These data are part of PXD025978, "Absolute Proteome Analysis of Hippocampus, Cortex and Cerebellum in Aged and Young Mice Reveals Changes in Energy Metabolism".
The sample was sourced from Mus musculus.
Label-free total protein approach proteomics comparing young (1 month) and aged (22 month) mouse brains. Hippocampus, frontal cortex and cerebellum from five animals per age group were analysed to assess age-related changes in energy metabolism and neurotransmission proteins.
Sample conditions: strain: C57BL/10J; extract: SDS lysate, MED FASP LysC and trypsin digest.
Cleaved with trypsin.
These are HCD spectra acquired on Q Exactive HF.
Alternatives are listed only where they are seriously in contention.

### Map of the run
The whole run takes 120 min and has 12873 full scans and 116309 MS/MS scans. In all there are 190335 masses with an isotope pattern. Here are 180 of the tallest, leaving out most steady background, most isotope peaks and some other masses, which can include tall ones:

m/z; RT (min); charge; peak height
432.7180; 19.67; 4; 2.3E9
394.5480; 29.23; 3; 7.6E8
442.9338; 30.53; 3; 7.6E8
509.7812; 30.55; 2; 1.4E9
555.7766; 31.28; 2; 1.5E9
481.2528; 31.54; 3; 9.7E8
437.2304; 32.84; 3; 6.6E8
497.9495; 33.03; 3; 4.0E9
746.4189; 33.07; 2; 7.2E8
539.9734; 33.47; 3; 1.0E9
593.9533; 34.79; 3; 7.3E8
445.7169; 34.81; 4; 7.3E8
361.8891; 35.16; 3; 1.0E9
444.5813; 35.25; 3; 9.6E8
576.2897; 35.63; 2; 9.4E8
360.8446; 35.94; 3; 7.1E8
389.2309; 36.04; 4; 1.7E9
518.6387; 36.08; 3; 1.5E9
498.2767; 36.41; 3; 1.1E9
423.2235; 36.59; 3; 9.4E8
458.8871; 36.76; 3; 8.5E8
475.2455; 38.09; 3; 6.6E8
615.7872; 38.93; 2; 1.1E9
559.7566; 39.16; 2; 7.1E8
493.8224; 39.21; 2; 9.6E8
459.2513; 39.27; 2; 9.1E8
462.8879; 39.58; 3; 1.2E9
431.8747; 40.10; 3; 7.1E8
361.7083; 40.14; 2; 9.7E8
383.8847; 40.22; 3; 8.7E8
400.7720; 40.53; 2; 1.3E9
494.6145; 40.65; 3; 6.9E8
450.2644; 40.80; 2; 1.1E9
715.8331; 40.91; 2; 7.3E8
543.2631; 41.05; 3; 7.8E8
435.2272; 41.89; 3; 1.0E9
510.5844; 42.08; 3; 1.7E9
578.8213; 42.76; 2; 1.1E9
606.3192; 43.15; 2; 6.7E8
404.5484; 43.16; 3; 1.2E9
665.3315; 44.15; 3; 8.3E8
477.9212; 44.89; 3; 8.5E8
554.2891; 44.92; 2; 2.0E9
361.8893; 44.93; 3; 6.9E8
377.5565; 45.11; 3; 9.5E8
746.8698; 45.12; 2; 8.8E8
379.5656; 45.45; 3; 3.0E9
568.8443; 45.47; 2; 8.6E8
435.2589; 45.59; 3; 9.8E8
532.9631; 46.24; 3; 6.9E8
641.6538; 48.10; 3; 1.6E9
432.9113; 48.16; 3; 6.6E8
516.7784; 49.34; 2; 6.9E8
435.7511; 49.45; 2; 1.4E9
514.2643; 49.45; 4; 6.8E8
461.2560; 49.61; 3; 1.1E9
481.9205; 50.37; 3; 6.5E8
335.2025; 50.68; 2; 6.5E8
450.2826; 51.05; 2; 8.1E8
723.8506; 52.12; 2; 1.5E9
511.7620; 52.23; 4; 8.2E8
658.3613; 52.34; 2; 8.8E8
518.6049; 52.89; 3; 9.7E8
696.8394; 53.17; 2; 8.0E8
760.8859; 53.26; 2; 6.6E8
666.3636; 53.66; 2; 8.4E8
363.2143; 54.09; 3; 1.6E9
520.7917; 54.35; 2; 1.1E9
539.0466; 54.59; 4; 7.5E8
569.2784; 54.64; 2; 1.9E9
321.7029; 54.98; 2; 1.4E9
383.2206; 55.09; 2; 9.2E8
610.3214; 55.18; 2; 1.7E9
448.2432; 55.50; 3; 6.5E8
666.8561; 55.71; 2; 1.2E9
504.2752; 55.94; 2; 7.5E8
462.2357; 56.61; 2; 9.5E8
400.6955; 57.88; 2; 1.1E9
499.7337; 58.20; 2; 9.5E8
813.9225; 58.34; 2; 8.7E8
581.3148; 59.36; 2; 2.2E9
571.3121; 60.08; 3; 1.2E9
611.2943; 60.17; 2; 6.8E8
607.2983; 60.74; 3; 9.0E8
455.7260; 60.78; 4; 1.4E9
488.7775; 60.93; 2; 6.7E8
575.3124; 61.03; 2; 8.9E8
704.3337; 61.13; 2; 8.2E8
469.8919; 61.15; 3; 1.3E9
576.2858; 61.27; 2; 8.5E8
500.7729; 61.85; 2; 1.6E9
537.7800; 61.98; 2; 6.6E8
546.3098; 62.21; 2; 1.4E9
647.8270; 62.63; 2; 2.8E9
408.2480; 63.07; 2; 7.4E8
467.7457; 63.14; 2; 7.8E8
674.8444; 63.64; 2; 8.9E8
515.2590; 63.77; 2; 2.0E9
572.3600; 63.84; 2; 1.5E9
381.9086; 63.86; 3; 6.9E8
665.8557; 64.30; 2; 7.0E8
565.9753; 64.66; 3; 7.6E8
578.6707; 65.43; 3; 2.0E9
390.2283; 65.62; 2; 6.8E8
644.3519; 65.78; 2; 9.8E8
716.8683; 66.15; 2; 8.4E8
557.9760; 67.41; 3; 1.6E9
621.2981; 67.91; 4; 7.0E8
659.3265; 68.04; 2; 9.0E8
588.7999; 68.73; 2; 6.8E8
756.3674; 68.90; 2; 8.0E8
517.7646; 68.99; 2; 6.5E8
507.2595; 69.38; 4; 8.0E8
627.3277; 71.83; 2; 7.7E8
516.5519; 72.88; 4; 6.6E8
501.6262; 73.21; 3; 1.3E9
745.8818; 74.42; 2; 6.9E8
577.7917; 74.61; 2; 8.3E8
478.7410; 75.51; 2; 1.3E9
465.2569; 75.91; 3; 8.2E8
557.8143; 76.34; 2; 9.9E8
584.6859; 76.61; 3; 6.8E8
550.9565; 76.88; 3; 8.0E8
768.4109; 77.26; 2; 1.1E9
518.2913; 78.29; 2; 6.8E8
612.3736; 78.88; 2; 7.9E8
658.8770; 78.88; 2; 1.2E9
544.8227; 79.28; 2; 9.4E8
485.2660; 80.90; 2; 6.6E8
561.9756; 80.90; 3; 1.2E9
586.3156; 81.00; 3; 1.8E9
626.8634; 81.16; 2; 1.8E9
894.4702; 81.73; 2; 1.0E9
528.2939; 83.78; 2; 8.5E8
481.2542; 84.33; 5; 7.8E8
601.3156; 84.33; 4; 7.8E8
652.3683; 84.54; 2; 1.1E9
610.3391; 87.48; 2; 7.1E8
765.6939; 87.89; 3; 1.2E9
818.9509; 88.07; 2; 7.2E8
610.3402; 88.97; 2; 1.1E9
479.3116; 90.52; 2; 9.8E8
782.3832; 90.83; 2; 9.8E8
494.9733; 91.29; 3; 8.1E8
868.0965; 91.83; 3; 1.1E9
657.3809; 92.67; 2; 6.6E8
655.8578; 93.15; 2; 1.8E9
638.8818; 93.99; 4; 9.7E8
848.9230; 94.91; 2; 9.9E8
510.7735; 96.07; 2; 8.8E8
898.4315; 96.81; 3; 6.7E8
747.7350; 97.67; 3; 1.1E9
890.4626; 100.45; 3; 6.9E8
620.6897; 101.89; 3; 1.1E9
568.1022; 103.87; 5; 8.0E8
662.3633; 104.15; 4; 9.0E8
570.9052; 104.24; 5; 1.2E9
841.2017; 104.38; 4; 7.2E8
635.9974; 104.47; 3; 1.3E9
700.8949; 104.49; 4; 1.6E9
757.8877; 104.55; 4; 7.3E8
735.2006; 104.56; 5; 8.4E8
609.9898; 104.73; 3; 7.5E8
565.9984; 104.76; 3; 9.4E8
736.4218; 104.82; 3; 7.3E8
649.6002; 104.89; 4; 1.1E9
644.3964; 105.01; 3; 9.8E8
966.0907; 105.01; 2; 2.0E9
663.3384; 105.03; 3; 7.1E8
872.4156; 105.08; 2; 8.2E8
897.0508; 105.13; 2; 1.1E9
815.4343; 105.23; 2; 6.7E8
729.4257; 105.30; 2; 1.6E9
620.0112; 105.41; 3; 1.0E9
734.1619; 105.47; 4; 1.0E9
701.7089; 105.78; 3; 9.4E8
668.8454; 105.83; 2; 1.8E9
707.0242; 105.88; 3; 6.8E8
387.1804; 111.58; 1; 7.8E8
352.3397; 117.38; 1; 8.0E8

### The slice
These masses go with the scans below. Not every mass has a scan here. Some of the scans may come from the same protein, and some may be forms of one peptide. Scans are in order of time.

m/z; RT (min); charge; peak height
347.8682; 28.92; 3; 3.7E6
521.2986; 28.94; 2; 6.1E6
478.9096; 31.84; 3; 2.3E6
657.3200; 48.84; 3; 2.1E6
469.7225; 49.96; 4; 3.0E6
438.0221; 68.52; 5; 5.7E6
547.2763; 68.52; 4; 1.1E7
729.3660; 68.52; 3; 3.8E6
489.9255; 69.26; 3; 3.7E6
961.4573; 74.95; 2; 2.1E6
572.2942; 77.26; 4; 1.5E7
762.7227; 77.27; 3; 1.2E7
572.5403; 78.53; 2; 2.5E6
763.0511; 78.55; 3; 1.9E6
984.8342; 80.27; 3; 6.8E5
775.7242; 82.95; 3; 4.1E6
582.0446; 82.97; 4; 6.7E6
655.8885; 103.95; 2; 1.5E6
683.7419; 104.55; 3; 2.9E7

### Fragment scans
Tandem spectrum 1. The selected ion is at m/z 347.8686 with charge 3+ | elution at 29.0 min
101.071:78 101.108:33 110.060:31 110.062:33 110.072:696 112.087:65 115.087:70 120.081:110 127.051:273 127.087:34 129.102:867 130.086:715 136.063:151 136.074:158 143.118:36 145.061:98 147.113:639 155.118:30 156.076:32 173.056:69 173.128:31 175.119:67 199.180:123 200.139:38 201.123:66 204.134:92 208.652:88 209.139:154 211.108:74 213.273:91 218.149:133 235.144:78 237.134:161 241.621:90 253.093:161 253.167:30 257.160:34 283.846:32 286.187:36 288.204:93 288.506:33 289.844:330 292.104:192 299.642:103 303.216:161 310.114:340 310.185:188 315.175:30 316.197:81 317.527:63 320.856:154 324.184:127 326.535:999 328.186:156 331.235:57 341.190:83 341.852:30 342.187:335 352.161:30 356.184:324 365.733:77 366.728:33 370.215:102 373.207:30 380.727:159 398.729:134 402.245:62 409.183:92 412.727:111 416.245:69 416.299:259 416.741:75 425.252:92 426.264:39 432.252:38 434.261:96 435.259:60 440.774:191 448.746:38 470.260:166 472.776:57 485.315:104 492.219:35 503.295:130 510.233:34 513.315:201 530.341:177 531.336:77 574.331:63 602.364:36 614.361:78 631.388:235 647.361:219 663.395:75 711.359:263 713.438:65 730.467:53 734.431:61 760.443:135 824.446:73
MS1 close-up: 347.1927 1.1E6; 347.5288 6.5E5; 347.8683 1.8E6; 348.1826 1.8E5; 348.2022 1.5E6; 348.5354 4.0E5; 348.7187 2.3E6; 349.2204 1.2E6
Peak labels:
- imm K, 101.108
- y_1-H2O, 129.102
- y_1-NH3, 130.086
- y_1, 147.113
- y_2-H2O, 200.139
- y_2-NH3, 201.123
- y_2, 218.149
- y_3, 331.235
- p-NH3+++, 342.187
- y_8++, 472.776
- b_6, 711.359
- b_7, 824.446
Candidate: PELEELLAK
Certainty: 0.85

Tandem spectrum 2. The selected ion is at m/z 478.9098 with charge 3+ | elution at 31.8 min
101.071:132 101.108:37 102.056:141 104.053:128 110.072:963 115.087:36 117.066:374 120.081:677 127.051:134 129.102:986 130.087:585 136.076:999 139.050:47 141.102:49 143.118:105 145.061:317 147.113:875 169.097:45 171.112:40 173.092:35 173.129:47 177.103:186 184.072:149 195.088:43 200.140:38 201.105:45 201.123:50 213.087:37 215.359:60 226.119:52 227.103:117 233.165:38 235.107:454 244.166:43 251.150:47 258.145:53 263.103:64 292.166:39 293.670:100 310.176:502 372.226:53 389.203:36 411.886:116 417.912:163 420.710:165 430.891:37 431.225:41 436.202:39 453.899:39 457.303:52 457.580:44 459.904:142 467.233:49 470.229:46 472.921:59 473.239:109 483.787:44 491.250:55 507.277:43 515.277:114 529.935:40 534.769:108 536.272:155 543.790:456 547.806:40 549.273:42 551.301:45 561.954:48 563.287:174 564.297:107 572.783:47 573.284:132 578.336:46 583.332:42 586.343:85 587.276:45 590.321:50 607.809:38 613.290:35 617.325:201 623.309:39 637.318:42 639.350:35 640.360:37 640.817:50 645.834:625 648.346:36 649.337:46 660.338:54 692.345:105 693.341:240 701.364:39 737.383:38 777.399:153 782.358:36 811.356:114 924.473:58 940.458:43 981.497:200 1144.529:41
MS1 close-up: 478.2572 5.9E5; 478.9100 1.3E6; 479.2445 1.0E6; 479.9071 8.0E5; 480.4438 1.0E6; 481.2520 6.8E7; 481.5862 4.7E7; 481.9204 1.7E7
Peak labels:
- imm K, 101.108
- imm E, 102.056
- imm H, 110.072
- a_2, 117.066
- imm F, 120.081
- b_2-H2O, 127.051
- y_1-H2O, 129.102
- y_1-NH3, 130.087
- imm Y, 136.076
- b_2, 145.061
- y_1, 147.113
- LS-CO internal, 173.129
- b_3-H2O, 184.072
- GH internal, 195.088
- LS internal, 201.123
- PE internal, 227.103
- y_2-H2O, 292.166
- y_2, 310.176
- y_10+++, 411.886
- y_11+++, 430.891
- y_11+++ isotope, 431.225
- y_12+++, 459.904
- p-NH3+++, 473.239
- y_8++, 515.277
- y_4, 536.272
- y_9++, 543.790
- y_10++, 617.325
- y_5, 623.309
- y_11-NH3++, 637.318
- y_11++, 645.834
Candidate: GSGFGHRLSPEYK
Certainty: 0.99

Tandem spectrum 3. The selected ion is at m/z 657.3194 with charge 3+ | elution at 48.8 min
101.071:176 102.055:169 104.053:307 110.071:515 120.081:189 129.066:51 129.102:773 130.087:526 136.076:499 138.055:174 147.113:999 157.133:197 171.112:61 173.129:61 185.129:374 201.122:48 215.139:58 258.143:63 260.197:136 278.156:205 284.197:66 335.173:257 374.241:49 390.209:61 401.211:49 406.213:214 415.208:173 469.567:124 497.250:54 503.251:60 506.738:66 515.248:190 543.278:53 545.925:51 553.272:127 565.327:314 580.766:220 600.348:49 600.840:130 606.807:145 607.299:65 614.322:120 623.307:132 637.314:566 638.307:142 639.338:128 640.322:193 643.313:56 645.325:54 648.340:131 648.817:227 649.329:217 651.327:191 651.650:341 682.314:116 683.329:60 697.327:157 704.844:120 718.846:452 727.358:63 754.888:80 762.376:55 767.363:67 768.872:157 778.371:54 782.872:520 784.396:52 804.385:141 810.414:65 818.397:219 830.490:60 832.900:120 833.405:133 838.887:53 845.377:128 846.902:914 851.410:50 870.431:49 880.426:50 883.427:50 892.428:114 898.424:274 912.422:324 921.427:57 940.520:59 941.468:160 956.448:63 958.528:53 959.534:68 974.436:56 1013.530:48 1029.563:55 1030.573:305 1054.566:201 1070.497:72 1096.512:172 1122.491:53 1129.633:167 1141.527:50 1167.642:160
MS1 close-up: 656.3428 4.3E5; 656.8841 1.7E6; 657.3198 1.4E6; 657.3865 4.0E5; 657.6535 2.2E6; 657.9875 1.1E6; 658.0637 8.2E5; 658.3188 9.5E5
Peak labels:
- imm Q, 101.071
- imm E, 102.055
- imm M, 104.053
- AG internal, 129.066
- y_1-H2O, 129.102
- y_1-NH3, 130.087
- imm Y, 136.076
- y_1, 147.113
- y_2, 278.156
- y_3, 335.173
- y_4, 406.213
- b_6++, 415.208
- b_8-NH3++, 506.738
- b_8++, 515.248
- b_9++, 580.766
- b_10++, 637.314
- p-H2O+++, 651.327
- p-NH3+++, 651.650
- b_5-NH3, 683.329
- y_6, 697.327
- b_11++, 718.846
- b_12++, 782.872
- y_7, 810.414
- b_13++, 818.397
- b_14++, 846.902
- b_7-NH3, 883.427
- y_15-H2O++, 898.424
- b_15++, 912.422
- y_8, 941.468
- y_9, 1070.497
- y_10, 1141.527
Candidate: RRQMQEAEMIYQAGMK
Certainty: 0.99

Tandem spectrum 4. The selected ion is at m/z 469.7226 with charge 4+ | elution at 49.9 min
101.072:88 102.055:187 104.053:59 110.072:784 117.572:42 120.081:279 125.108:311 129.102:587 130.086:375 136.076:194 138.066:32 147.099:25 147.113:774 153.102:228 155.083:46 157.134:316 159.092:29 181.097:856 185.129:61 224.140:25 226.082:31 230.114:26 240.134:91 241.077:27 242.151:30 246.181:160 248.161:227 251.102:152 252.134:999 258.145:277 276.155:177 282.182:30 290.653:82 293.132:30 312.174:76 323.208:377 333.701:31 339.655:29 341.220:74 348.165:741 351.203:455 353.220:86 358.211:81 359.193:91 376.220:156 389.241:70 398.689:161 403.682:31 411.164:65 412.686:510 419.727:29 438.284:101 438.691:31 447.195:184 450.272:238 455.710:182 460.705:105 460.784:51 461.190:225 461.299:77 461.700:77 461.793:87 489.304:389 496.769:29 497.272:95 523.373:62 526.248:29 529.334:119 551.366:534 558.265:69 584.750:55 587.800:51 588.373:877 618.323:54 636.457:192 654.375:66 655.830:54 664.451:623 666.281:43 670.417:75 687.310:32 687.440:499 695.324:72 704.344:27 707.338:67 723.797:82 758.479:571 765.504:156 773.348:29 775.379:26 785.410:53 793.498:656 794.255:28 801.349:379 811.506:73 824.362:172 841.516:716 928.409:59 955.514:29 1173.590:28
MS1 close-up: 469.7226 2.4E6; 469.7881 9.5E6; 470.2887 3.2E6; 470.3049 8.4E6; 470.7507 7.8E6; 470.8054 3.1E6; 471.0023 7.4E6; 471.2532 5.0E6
Peak labels:
- imm M, 104.053
- imm H, 110.072
- y_1-H2O, 129.102
- y_1-NH3, 130.086
- imm Y, 136.076
- y_1, 147.113
- a_2, 157.134
- b_2, 185.129
- y_2, 246.181
- b_8++, 461.190
- y_13+++, 526.248
- y_5, 654.375
- y_11++, 655.830
- y_12++, 707.338
- y_6, 785.410
- y_8, 955.514
- y_10, 1173.590
Candidate: ALDYCHSMGIMHRDVK
Certainty: 0.95

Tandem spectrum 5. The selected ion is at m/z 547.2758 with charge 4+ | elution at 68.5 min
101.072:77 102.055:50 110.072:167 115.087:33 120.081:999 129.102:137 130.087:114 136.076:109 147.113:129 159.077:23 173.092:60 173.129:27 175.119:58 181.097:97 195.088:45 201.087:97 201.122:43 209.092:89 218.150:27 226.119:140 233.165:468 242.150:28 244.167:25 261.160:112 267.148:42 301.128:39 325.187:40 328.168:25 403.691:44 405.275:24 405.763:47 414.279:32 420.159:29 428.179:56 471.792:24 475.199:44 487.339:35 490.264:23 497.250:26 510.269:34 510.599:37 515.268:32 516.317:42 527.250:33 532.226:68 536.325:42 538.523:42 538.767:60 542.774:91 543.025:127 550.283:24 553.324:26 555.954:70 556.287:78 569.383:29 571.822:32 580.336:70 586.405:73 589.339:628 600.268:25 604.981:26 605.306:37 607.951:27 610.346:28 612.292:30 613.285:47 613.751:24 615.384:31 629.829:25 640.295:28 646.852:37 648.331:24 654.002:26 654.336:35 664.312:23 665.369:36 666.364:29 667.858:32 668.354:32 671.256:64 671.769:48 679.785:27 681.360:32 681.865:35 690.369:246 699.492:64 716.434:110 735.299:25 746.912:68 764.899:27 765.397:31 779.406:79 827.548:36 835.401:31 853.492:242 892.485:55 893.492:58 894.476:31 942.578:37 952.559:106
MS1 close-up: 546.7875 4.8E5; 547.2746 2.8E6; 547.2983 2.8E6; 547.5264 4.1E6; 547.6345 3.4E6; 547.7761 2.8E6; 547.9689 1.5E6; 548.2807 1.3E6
Peak labels:
- imm Q, 101.072
- a_1, 102.055
- imm H, 110.072
- imm F, 120.081
- y_1-H2O, 129.102
- y_1-NH3, 130.087
- imm Y, 136.076
- y_1, 147.113
- y_2-NH3, 201.122
- b_2-H2O, 209.092
- y_2, 218.150
- y_7-NH3++, 405.763
- y_7++, 414.279
- y_8++, 471.792
- b_8-H2O++, 475.199
- y_4, 487.339
- y_13+++, 510.269
- y_13+++ isotope, 510.599
- b_9-H2O++, 532.226
- p-H2O++++, 542.774
- p-NH3++++, 543.025
- y_9++, 553.324
- y_14+++, 555.954
- y_14+++ isotope, 556.287
- y_5-NH3, 569.383
- y_5, 586.405
- y_15+++, 604.981
- y_10++, 610.346
- b_10-H2O++, 613.751
- b_5-H2O, 640.295
- y_16+++, 654.002
- y_16+++ isotope, 654.336
- y_11++, 667.858
- y_11++ isotope, 668.354
- b_11-NH3++, 671.769
- y_6, 699.492
- b_12-H2O++, 735.299
- y_13++, 764.899
- y_13++ isotope, 765.397
- y_7, 827.548
- y_8, 942.578
Candidate: EPFFHGHDNYDQLVRIAK
Certainty: 0.99

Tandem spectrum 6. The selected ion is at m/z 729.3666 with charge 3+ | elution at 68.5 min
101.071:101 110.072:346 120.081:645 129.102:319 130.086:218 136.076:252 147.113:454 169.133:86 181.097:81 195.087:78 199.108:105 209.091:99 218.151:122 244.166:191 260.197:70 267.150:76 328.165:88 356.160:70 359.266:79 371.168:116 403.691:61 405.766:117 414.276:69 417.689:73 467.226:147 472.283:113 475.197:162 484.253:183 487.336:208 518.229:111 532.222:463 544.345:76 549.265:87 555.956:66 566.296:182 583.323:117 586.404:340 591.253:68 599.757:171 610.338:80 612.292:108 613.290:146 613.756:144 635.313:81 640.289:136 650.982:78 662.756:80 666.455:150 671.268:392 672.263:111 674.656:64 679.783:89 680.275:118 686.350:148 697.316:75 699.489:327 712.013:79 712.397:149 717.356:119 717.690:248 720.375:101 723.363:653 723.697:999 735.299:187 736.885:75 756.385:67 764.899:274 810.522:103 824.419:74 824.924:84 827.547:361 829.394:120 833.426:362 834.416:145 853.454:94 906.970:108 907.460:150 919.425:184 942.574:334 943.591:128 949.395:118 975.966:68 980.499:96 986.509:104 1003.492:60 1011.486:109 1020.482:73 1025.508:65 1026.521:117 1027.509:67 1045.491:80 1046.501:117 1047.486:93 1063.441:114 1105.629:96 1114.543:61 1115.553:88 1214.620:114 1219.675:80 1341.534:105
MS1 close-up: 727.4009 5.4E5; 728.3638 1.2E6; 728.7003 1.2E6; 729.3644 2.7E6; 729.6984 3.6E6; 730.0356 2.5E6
Same neutral mass as scan 5, in a different charge state and at about the same time. Shared peaks include that scan's y_4, y_5, y_6, y_7, y_7++, y_8, y_10++ and y_13++.
Peak labels:
- imm Q, 101.071
- imm H, 110.072
- imm F, 120.081
- y_1-H2O, 129.102
- y_1-NH3, 130.086
- imm Y, 136.076
- y_1, 147.113
- HG internal, 195.087
- a_2, 199.108
- b_2-H2O, 209.091
- y_2, 218.151
- b_3-H2O, 356.160
- y_7-NH3++, 405.766
- y_7++, 414.276
- b_7-H2O++, 417.689
- b_8-H2O++, 475.197
- y_4, 487.336
- b_9-H2O++, 532.222
- y_5, 586.404
- y_10++, 610.338
- b_10-H2O++, 613.756
- b_5-H2O, 640.289
- b_11-H2O++, 671.268
- b_11++, 680.275
- y_17+++, 686.350
- b_6-H2O, 697.316
- y_6, 699.489
- p-H2O+++, 723.363
- p-NH3+++, 723.697
- b_12-H2O++, 735.299
- y_13-NH3++, 756.385
- y_13++, 764.899
- y_7-NH3, 810.522
- y_14-H2O++, 824.419
- y_14-NH3++, 824.924
- y_7, 827.547
- y_14++, 833.426
- y_15++, 906.970
- b_15-H2O++, 919.425
- y_8, 942.574
- b_8-H2O, 949.395
- b_16-H2O++, 975.966
- y_16++, 980.499
- b_17-H2O++, 1011.486
- b_17++, 1020.482
- b_9-H2O, 1063.441
- y_9, 1105.629
- y_10, 1219.675
- b_11-H2O, 1341.534
Candidate: EPFFHGHDNYDQLVRIAK
Certainty: 0.99

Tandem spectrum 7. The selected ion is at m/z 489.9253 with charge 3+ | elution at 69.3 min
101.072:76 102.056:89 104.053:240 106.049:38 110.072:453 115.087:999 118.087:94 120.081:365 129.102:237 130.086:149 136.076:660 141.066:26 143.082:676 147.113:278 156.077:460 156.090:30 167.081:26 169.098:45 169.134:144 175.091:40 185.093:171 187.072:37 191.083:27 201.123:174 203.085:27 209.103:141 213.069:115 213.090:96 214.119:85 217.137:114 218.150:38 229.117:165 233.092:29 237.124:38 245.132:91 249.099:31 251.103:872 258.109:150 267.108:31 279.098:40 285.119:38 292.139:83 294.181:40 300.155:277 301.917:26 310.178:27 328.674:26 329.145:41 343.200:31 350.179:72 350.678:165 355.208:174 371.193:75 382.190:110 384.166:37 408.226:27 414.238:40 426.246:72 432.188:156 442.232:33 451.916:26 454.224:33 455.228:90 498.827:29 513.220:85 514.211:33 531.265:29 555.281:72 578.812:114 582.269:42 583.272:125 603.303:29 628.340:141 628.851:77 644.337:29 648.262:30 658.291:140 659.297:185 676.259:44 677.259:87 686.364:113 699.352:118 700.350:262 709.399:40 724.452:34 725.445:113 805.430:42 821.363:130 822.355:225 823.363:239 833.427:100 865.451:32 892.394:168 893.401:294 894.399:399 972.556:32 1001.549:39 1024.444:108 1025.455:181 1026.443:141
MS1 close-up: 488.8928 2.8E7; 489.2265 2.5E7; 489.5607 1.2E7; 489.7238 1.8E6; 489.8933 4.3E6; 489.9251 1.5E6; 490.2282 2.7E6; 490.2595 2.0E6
Peak labels:
- imm E, 102.056
- imm H, 110.072
- imm F, 120.081
- y_1, 156.077
- a_2, 185.093
- b_2, 213.090
- y_2-H2O, 267.108
- y_2, 285.119
- b_6++, 328.674
- y_3, 432.188
- y_4, 531.265
- b_5, 555.281
- y_10++, 578.812
- y_11++, 628.340
- y_5, 644.337
Candidate: DPVSRTPALVFEH
Certainty: 0.90

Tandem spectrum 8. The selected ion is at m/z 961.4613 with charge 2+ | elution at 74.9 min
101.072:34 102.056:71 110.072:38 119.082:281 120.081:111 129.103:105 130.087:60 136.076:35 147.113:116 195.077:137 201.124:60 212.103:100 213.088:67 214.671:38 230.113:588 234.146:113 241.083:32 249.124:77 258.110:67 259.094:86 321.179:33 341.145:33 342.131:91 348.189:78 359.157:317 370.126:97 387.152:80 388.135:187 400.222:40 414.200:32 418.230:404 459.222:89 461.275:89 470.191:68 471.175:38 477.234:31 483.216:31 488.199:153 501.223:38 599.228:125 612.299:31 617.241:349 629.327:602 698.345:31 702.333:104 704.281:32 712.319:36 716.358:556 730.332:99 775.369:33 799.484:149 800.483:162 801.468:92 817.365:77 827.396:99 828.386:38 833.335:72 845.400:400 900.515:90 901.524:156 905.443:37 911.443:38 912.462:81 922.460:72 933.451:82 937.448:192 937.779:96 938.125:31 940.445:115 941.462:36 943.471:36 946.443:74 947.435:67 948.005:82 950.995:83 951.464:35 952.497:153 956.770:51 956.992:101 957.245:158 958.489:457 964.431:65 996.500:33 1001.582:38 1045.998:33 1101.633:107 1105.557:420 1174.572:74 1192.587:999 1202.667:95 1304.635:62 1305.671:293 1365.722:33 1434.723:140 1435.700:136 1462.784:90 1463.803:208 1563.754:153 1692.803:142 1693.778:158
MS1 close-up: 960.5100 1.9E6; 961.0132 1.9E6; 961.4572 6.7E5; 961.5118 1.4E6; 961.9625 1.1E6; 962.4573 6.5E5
Peak labels:
- imm Q, 101.072
- imm E, 102.056
- imm F, 120.081
- y_1-H2O, 129.103
- y_1-NH3, 130.087
- y_1, 147.113
- b_2-H2O, 212.103
- b_2-NH3, 213.088
- b_2, 230.113
- y_2, 234.146
- EE-H2O internal, 241.083
- QE internal, 258.110
- EE internal, 259.094
- y_3, 321.179
- b_3-H2O, 341.145
- b_3-NH3, 342.131
- b_3, 359.157
- EEE-H2O internal, 370.126
- QEE internal, 387.152
- EEE internal, 388.135
- y_4-H2O, 400.222
- y_8-H2O++, 414.200
- y_4, 418.230
- b_4-H2O, 470.191
- b_4-NH3, 471.175
- EISF internal, 477.234
- b_4, 488.199
- EEEI internal, 501.223
- b_5-H2O, 599.228
- y_6-NH3, 612.299
- b_5, 617.241
- y_6, 629.327
- y_7-H2O, 698.345
- a_6, 702.333
- b_6-H2O, 712.319
- y_7, 716.358
- b_6, 730.332
- b_7, 817.365
- y_8-H2O, 827.396
- y_8-NH3, 828.386
- y_8, 845.400
- y_9-NH3, 941.462
- y_9, 958.489
- b_8, 964.431
- y_10, 1105.557
- y_11-H2O, 1174.572
- y_11, 1192.587
- y_12, 1305.671
- y_13, 1434.723
- y_14, 1563.754
- y_15, 1692.803
Candidate: TQEEEISFLESPNPSSK
Certainty: 0.99
Likely co-fragmented peptide: LSGSNPYTTVTPQIINSK, 2+, precursor 960.51. Ions: b_2 201.124, y_3 348.189, b_5 459.222, y_4 461.275, y_8 900.515

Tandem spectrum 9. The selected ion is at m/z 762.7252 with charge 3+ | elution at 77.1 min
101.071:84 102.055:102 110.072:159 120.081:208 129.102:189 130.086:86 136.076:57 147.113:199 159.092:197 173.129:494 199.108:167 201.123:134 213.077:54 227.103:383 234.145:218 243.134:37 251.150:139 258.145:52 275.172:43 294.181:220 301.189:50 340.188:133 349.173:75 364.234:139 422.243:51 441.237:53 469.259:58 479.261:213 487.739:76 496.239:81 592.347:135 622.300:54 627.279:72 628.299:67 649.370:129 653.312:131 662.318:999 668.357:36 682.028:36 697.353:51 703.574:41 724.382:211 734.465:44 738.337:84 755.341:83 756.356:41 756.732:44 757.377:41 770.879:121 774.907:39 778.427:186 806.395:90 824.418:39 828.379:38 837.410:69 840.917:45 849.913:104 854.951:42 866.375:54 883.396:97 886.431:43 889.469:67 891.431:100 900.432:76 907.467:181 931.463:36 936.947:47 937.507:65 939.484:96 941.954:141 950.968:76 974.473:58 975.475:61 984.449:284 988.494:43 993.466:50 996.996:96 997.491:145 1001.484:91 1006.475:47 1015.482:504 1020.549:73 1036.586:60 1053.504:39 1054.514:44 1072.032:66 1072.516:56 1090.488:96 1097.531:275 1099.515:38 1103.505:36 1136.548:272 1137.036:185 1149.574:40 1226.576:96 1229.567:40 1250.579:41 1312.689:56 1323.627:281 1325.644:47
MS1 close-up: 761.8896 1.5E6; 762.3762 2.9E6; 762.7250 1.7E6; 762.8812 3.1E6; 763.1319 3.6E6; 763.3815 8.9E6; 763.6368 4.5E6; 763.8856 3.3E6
Relative to scan 7, the neutral mass is about 818.40 Da heavier. Shifted by that mass: scan 7's y_1 to 974.473 (y_8 here), y_2 to 1103.505 (y_9 here), y_3 to 1250.579 (y_10 here).
Peak labels:
- imm E, 102.055
- imm H, 110.072
- imm F, 120.081
- y_1-H2O, 129.102
- y_1-NH3, 130.086
- y_1, 147.113
- y_2, 294.181
- b_9++, 469.259
- y_8++, 487.739
- y_19+++, 724.382
- y_6, 738.337
- p-H2O+++, 756.732
- b_14++, 774.907
- b_8, 824.418
- y_7, 837.410
- b_9, 937.507
- b_17++, 939.484
- y_8, 974.473
- y_8 isotope, 975.475
- b_18-NH3++, 988.494
- b_18++, 996.996
- b_18++ isotope, 997.491
- b_10, 1036.586
- y_9, 1103.505
- y_10, 1250.579
- b_12, 1312.689
Candidate: DPVSRTPALVFEHVNNTDFK
Certainty: 0.99
Likely co-fragmented peptide: ERTAQQQLEQRGDASTTEIEWLGFQK, 4+, precursor 763.13. Ions: y_2 275.172, y_4 479.261, y_5 592.347, y_6 778.427, y_7 907.467, y_8 1020.549

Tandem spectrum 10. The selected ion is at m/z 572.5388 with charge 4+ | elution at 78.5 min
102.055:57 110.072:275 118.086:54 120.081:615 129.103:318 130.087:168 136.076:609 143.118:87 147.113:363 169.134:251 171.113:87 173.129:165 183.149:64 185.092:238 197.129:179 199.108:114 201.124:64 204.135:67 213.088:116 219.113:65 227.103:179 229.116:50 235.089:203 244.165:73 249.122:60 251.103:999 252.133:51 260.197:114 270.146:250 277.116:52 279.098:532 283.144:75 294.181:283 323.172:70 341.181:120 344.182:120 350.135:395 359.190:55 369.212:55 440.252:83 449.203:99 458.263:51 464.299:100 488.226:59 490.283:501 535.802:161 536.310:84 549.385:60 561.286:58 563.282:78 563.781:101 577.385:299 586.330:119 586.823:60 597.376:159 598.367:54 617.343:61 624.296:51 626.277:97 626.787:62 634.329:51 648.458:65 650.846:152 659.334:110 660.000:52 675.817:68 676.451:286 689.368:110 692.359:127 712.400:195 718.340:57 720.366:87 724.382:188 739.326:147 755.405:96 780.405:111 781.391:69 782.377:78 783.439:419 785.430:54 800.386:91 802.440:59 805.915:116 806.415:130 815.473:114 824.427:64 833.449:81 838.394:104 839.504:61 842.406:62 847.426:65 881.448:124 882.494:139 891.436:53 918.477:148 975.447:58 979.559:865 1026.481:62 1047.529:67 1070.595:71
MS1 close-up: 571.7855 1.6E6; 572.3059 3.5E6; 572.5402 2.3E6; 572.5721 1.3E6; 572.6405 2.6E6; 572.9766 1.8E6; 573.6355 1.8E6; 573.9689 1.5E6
Against scan 9, this peptide measures about 0.97 Da heavier. Recurring here: that scan's b_8, y_1 and y_2. Shifted by that mass, divided by the ion's charge: scan 9's y_6 to 739.326, y_7 to 838.394, y_8 to 975.447, y_8++ to 488.226.
Peak labels:
- imm E, 102.055
- imm H, 110.072
- imm F, 120.081
- y_1-H2O, 129.103
- y_1-NH3, 130.087
- y_1, 147.113
- a_2, 185.092
- b_2, 213.088
- TPA-H2O internal, 252.133
- TPA internal, 270.146
- y_2, 294.181
- y_8++, 488.226
- y_5, 624.296
- y_10++, 626.277
- y_17+++, 659.334
- y_11++, 675.817
- y_18+++, 692.359
- y_6, 739.326
- b_8-H2O, 806.415
- b_8, 824.427
- y_7, 838.394
- y_8, 975.447
Candidate: DPVSRTPALVFEHVN[+0.9840]NTDFK
Certainty: 0.85
Other possibilities: DPVSRTPALVFEHVNN[+0.9840]TDFK (0.10)
The peaks do not settle the modification site.

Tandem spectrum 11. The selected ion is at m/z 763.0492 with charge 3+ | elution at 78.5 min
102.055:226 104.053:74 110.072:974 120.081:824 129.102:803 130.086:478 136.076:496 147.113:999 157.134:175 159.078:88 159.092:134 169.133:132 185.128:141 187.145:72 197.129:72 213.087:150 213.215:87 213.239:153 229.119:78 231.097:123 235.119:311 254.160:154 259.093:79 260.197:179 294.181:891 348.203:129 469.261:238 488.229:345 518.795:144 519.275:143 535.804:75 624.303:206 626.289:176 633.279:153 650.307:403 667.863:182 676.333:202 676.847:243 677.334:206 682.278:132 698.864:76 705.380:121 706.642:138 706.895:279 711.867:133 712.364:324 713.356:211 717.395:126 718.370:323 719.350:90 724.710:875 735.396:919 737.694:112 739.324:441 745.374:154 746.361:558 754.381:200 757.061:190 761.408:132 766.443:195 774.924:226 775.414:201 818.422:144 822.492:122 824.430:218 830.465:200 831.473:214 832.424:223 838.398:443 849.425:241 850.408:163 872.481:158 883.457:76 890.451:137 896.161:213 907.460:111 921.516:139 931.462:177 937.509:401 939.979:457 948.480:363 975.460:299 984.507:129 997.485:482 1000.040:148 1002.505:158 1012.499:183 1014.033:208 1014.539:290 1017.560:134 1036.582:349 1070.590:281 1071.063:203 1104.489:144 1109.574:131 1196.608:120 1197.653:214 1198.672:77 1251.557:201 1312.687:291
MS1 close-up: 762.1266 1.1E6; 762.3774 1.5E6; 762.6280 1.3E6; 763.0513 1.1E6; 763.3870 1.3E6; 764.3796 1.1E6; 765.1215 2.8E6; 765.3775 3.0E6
Same neutral mass as scan 10, at another charge and at about the same time. Shared peaks include that scan's y_1, y_2, y_5, y_6, y_7, y_8, y_8++ and y_10++.
Peak labels:
- imm E, 102.055
- imm H, 110.072
- imm F, 120.081
- y_1-H2O, 129.102
- y_1-NH3, 130.086
- y_1, 147.113
- b_2, 213.087
- y_2, 294.181
- b_9++, 469.261
- y_8++, 488.229
- b_10++, 518.795
- y_5, 624.303
- y_10++, 626.289
- y_19+++, 724.710
- y_6, 739.324
- p-H2O+++, 757.061
- b_14++, 774.924
- b_8, 824.430
- b_15++, 832.424
- y_7, 838.398
- b_17-NH3++, 931.462
- b_9, 937.509
- b_17++, 939.979
- y_8, 975.460
- b_18++, 997.485
- b_10, 1036.582
- y_9, 1104.489
- y_10, 1251.557
- b_12, 1312.687
Candidate: DPVSRTPALVFEHVN[+0.9840]NTDFK
Certainty: 0.98

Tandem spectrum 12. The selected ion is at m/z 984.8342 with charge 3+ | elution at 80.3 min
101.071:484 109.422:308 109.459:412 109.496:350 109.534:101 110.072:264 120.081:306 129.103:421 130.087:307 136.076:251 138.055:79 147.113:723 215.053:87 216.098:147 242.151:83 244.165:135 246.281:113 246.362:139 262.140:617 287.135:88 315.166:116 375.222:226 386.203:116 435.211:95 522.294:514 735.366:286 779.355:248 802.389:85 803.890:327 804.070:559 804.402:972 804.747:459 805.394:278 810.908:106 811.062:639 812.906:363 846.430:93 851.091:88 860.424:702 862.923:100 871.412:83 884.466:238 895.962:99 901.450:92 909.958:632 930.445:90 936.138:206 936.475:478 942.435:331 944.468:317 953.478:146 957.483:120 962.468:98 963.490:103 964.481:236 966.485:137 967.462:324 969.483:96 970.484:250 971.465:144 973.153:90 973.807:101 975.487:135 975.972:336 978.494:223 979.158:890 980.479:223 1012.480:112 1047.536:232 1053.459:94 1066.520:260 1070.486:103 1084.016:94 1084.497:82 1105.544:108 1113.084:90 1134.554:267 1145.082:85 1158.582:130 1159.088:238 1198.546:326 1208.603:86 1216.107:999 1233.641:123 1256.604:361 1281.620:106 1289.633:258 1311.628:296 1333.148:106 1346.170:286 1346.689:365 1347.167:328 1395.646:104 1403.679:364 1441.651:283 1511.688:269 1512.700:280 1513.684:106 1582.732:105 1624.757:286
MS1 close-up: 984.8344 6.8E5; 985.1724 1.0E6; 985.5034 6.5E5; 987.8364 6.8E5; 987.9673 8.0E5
Peak labels:
- imm Q, 101.071
- imm H, 110.072
- imm F, 120.081
- y_1-H2O, 129.103
- y_1-NH3, 130.087
- y_1, 147.113
- y_2, 262.140
- y_3, 375.222
- y_4, 522.294
- b_11++, 735.366
- b_12++, 803.890
- y_7-NH3, 804.402
- b_13++, 860.424
- b_14-NH3++, 901.450
- b_14++, 909.958
- b_15-H2O++, 944.468
- b_15++, 953.478
- y_17-H2O++, 962.468
- y_17++, 971.465
- p-NH3+++, 979.158
- y_9, 1047.536
- b_17++, 1066.520
- y_10, 1134.554
- b_19++, 1158.582
- b_19++ isotope, 1159.088
- b_20++, 1216.107
- y_11, 1233.641
- b_21++, 1289.633
- b_22++, 1346.170
- b_23++, 1403.679
Candidate: RWERFVHSENQHLVSPEALDFLDK
Certainty: 0.99

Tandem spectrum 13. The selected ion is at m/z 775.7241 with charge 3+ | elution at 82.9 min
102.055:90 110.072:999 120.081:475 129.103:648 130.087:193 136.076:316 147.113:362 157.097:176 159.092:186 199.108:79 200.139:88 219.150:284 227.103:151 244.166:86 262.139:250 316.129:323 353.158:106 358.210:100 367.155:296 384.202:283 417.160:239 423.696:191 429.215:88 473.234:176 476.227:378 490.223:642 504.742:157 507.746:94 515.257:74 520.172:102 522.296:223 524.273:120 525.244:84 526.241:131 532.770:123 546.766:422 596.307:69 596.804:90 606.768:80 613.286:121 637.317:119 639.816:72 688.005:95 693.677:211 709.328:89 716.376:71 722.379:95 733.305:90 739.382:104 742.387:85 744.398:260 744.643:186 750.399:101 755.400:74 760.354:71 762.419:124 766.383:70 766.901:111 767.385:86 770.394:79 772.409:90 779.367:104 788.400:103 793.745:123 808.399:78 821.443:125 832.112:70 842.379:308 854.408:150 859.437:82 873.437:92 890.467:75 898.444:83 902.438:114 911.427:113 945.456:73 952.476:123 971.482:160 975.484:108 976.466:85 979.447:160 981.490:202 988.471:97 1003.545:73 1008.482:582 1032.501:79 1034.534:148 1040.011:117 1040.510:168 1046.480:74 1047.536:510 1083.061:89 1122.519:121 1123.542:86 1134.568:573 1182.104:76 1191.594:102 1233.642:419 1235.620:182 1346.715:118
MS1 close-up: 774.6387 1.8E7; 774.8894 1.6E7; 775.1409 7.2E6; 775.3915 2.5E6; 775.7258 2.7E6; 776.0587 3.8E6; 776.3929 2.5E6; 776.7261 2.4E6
Relative to scan 12, this peptide measures about 627.33 Da lighter. Shared peaks include that scan's y_1, y_2, y_4, y_9, y_10, y_11 and y_17++. Shifted by that mass, divided by the ion's charge: scan 12's b_12++ to 490.223 (b_8++ here), b_13++ to 546.766 (b_9++ here), b_14++ to 596.307 (b_10++ here), b_15++ to 639.816 (b_11++ here), b_20++ to 902.438 (b_16++ here).
Peak labels:
- imm E, 102.055
- imm H, 110.072
- imm F, 120.081
- y_1-H2O, 129.103
- y_1-NH3, 130.087
- y_1, 147.113
- PE-CO internal, 199.108
- a_2, 219.150
- PE internal, 227.103
- y_2, 262.139
- b_3, 384.202
- b_8++, 490.223
- y_4, 522.296
- y_9++, 524.273
- b_9++, 546.766
- b_10++, 596.307
- b_10++ isotope, 596.804
- y_5, 637.317
- b_11++, 639.816
- y_18+++, 693.677
- y_13++, 742.387
- y_6, 750.399
- b_14-H2O++, 779.367
- y_7, 821.443
- b_7, 842.379
- b_16++, 902.438
- y_17++, 971.482
- b_8, 979.447
- b_18++, 1032.501
- y_18++, 1040.011
- y_18++ isotope, 1040.510
- y_9, 1047.536
- y_10, 1134.568
- b_10, 1191.594
- y_11, 1233.642
- y_12, 1346.715
Candidate: FVHSENQHLVSPEALDFLDK
Certainty: 0.99

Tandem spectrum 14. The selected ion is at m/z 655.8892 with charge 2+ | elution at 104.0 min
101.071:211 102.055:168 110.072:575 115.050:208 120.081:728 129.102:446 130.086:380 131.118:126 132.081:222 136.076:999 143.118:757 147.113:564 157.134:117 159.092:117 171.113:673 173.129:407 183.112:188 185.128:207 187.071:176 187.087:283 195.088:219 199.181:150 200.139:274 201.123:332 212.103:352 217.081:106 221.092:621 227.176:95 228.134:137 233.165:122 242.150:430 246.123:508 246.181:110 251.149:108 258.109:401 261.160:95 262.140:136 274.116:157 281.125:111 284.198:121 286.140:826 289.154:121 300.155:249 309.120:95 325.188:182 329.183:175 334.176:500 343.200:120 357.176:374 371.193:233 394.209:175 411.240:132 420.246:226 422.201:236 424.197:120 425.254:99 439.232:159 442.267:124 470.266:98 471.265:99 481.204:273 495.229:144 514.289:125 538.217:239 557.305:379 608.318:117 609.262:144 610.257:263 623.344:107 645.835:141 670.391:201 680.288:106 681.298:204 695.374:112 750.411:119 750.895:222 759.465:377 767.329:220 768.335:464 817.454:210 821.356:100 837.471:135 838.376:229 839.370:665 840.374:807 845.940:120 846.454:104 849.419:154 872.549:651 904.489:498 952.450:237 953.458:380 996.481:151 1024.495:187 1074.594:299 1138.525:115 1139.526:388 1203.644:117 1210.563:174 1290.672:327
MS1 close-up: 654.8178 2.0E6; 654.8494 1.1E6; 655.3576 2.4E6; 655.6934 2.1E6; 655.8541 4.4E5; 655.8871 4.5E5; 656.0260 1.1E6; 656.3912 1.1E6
Peak labels:
- b_2, 115.050
- y_1-H2O, 129.102
- y_1-NH3, 130.086
- y_1, 147.113
- b_3, 212.103
- y_2, 246.181
- b_4-NH3, 309.120
- b_5-NH3, 422.201
- b_5, 439.232
- y_7, 759.465
- b_9, 837.471
- y_8, 872.549
Candidate: GGPNIITLADIVK
Certainty: 0.90

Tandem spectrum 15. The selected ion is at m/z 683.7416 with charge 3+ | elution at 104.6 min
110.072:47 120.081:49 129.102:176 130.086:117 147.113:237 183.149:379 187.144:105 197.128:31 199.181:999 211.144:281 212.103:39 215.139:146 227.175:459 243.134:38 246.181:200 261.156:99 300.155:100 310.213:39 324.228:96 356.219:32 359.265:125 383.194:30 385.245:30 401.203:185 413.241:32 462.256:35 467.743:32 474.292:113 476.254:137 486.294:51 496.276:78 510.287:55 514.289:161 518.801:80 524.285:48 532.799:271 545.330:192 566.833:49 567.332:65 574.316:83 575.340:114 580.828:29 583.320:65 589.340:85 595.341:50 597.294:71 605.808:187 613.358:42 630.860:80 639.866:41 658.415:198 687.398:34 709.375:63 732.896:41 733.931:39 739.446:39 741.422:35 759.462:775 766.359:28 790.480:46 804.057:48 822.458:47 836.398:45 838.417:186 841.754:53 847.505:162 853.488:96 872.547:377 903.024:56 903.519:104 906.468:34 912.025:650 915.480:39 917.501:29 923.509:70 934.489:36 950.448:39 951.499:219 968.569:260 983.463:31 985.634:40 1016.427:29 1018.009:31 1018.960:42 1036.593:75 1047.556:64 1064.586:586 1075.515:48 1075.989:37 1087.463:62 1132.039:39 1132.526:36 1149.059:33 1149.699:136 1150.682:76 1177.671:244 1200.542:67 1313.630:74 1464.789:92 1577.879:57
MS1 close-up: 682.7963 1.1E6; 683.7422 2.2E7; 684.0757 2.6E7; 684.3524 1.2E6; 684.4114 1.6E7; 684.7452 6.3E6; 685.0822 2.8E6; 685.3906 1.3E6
Against scan 14, the neutral mass is about 738.44 Da heavier. The peaks in common include that scan's y_1, y_2, y_7 and y_8. Moved by the same mass: that scan's b_2 to 853.488 (b_8 here), b_5 to 1177.671 (b_11 here).
Peak labels:
- y_1-H2O, 129.102
- y_1-NH3, 130.086
- y_1, 147.113
- IT-CO internal, 187.144
- IT-H2O internal, 197.128
- a_2, 199.181
- PN internal, 212.103
- IT internal, 215.139
- b_2, 227.175
- LE internal, 243.134
- y_2, 246.181
- LAD internal, 300.155
- b_3, 356.219
- y_3, 359.265
- TLAD internal, 401.203
- LADI internal, 413.241
- y_4, 474.292
- b_10-NH3++, 524.285
- b_10++, 532.799
- y_5, 545.330
- b_11-NH3++, 580.828
- b_11++, 589.340
- y_6, 658.415
- b_13-H2O++, 687.398
- b_6, 739.446
- y_7, 759.462
- y_15++, 790.480
- y_16++, 847.505
- b_8, 853.488
- y_8, 872.547
- y_17-H2O++, 903.024
- y_17-NH3++, 903.519
- y_17++, 912.025
- y_18++, 968.569
- y_9, 985.634
- a_10, 1036.593
- b_10-NH3, 1047.556
- b_10, 1064.586
- b_11, 1177.671
Candidate: ILENLRGGPNIITLADIVK
Certainty: 0.99

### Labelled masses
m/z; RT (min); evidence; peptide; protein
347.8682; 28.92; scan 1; PELEELLAK; Mrpl48
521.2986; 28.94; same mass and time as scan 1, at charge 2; PELEELLAK; Mrpl48
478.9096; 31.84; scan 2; GSGFGHRLSPEYK; Gjb1
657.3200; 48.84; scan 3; RRQMQEAEMIYQAGMK; Sel1l
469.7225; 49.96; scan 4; ALDYCHSMGIMHRDVK; Csnk2a1
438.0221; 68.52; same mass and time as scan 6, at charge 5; EPFFHGHDNYDQLVRIAK; Csnk2a1
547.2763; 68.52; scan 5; EPFFHGHDNYDQLVRIAK; Csnk2a1
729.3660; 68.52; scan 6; EPFFHGHDNYDQLVRIAK; Csnk2a1
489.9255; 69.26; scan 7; DPVSRTPALVFEH; Csnk2a1
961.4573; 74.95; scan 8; TQEEEISFLESPNPSSK; Sel1l
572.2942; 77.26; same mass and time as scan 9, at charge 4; DPVSRTPALVFEHVNNTDFK; Csnk2a1
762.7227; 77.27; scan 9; DPVSRTPALVFEHVNNTDFK; Csnk2a1
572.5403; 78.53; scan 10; DPVSRTPALVFEHVN[+0.9840]NTDFK (site uncertain); Csnk2a1
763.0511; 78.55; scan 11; DPVSRTPALVFEHVN[+0.9840]NTDFK; Csnk2a1
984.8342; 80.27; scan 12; RWERFVHSENQHLVSPEALDFLDK; Csnk2a1
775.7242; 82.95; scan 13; FVHSENQHLVSPEALDFLDK; Csnk2a1
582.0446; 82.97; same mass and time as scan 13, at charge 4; FVHSENQHLVSPEALDFLDK; Csnk2a1
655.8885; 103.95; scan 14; GGPNIITLADIVK; Csnk2a1
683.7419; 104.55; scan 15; ILENLRGGPNIITLADIVK; Csnk2a1

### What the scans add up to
- Scans 3 and 8: 2 peptides of Protein sel-1 homolog 1 (Sel1l, Q9Z2G6). These scans cover residues 82-98 and 173-188 of its 790 residues.
- Scans 4, 5, 6, 7, 9, 10, 11, 12, 13, 14 and 15: 8 peptides of Casein kinase II subunit alpha (Csnk2a1, Q60737). These scans cover residues 84-122, 143-158, 230-247 and 280-303 of its 391 residues.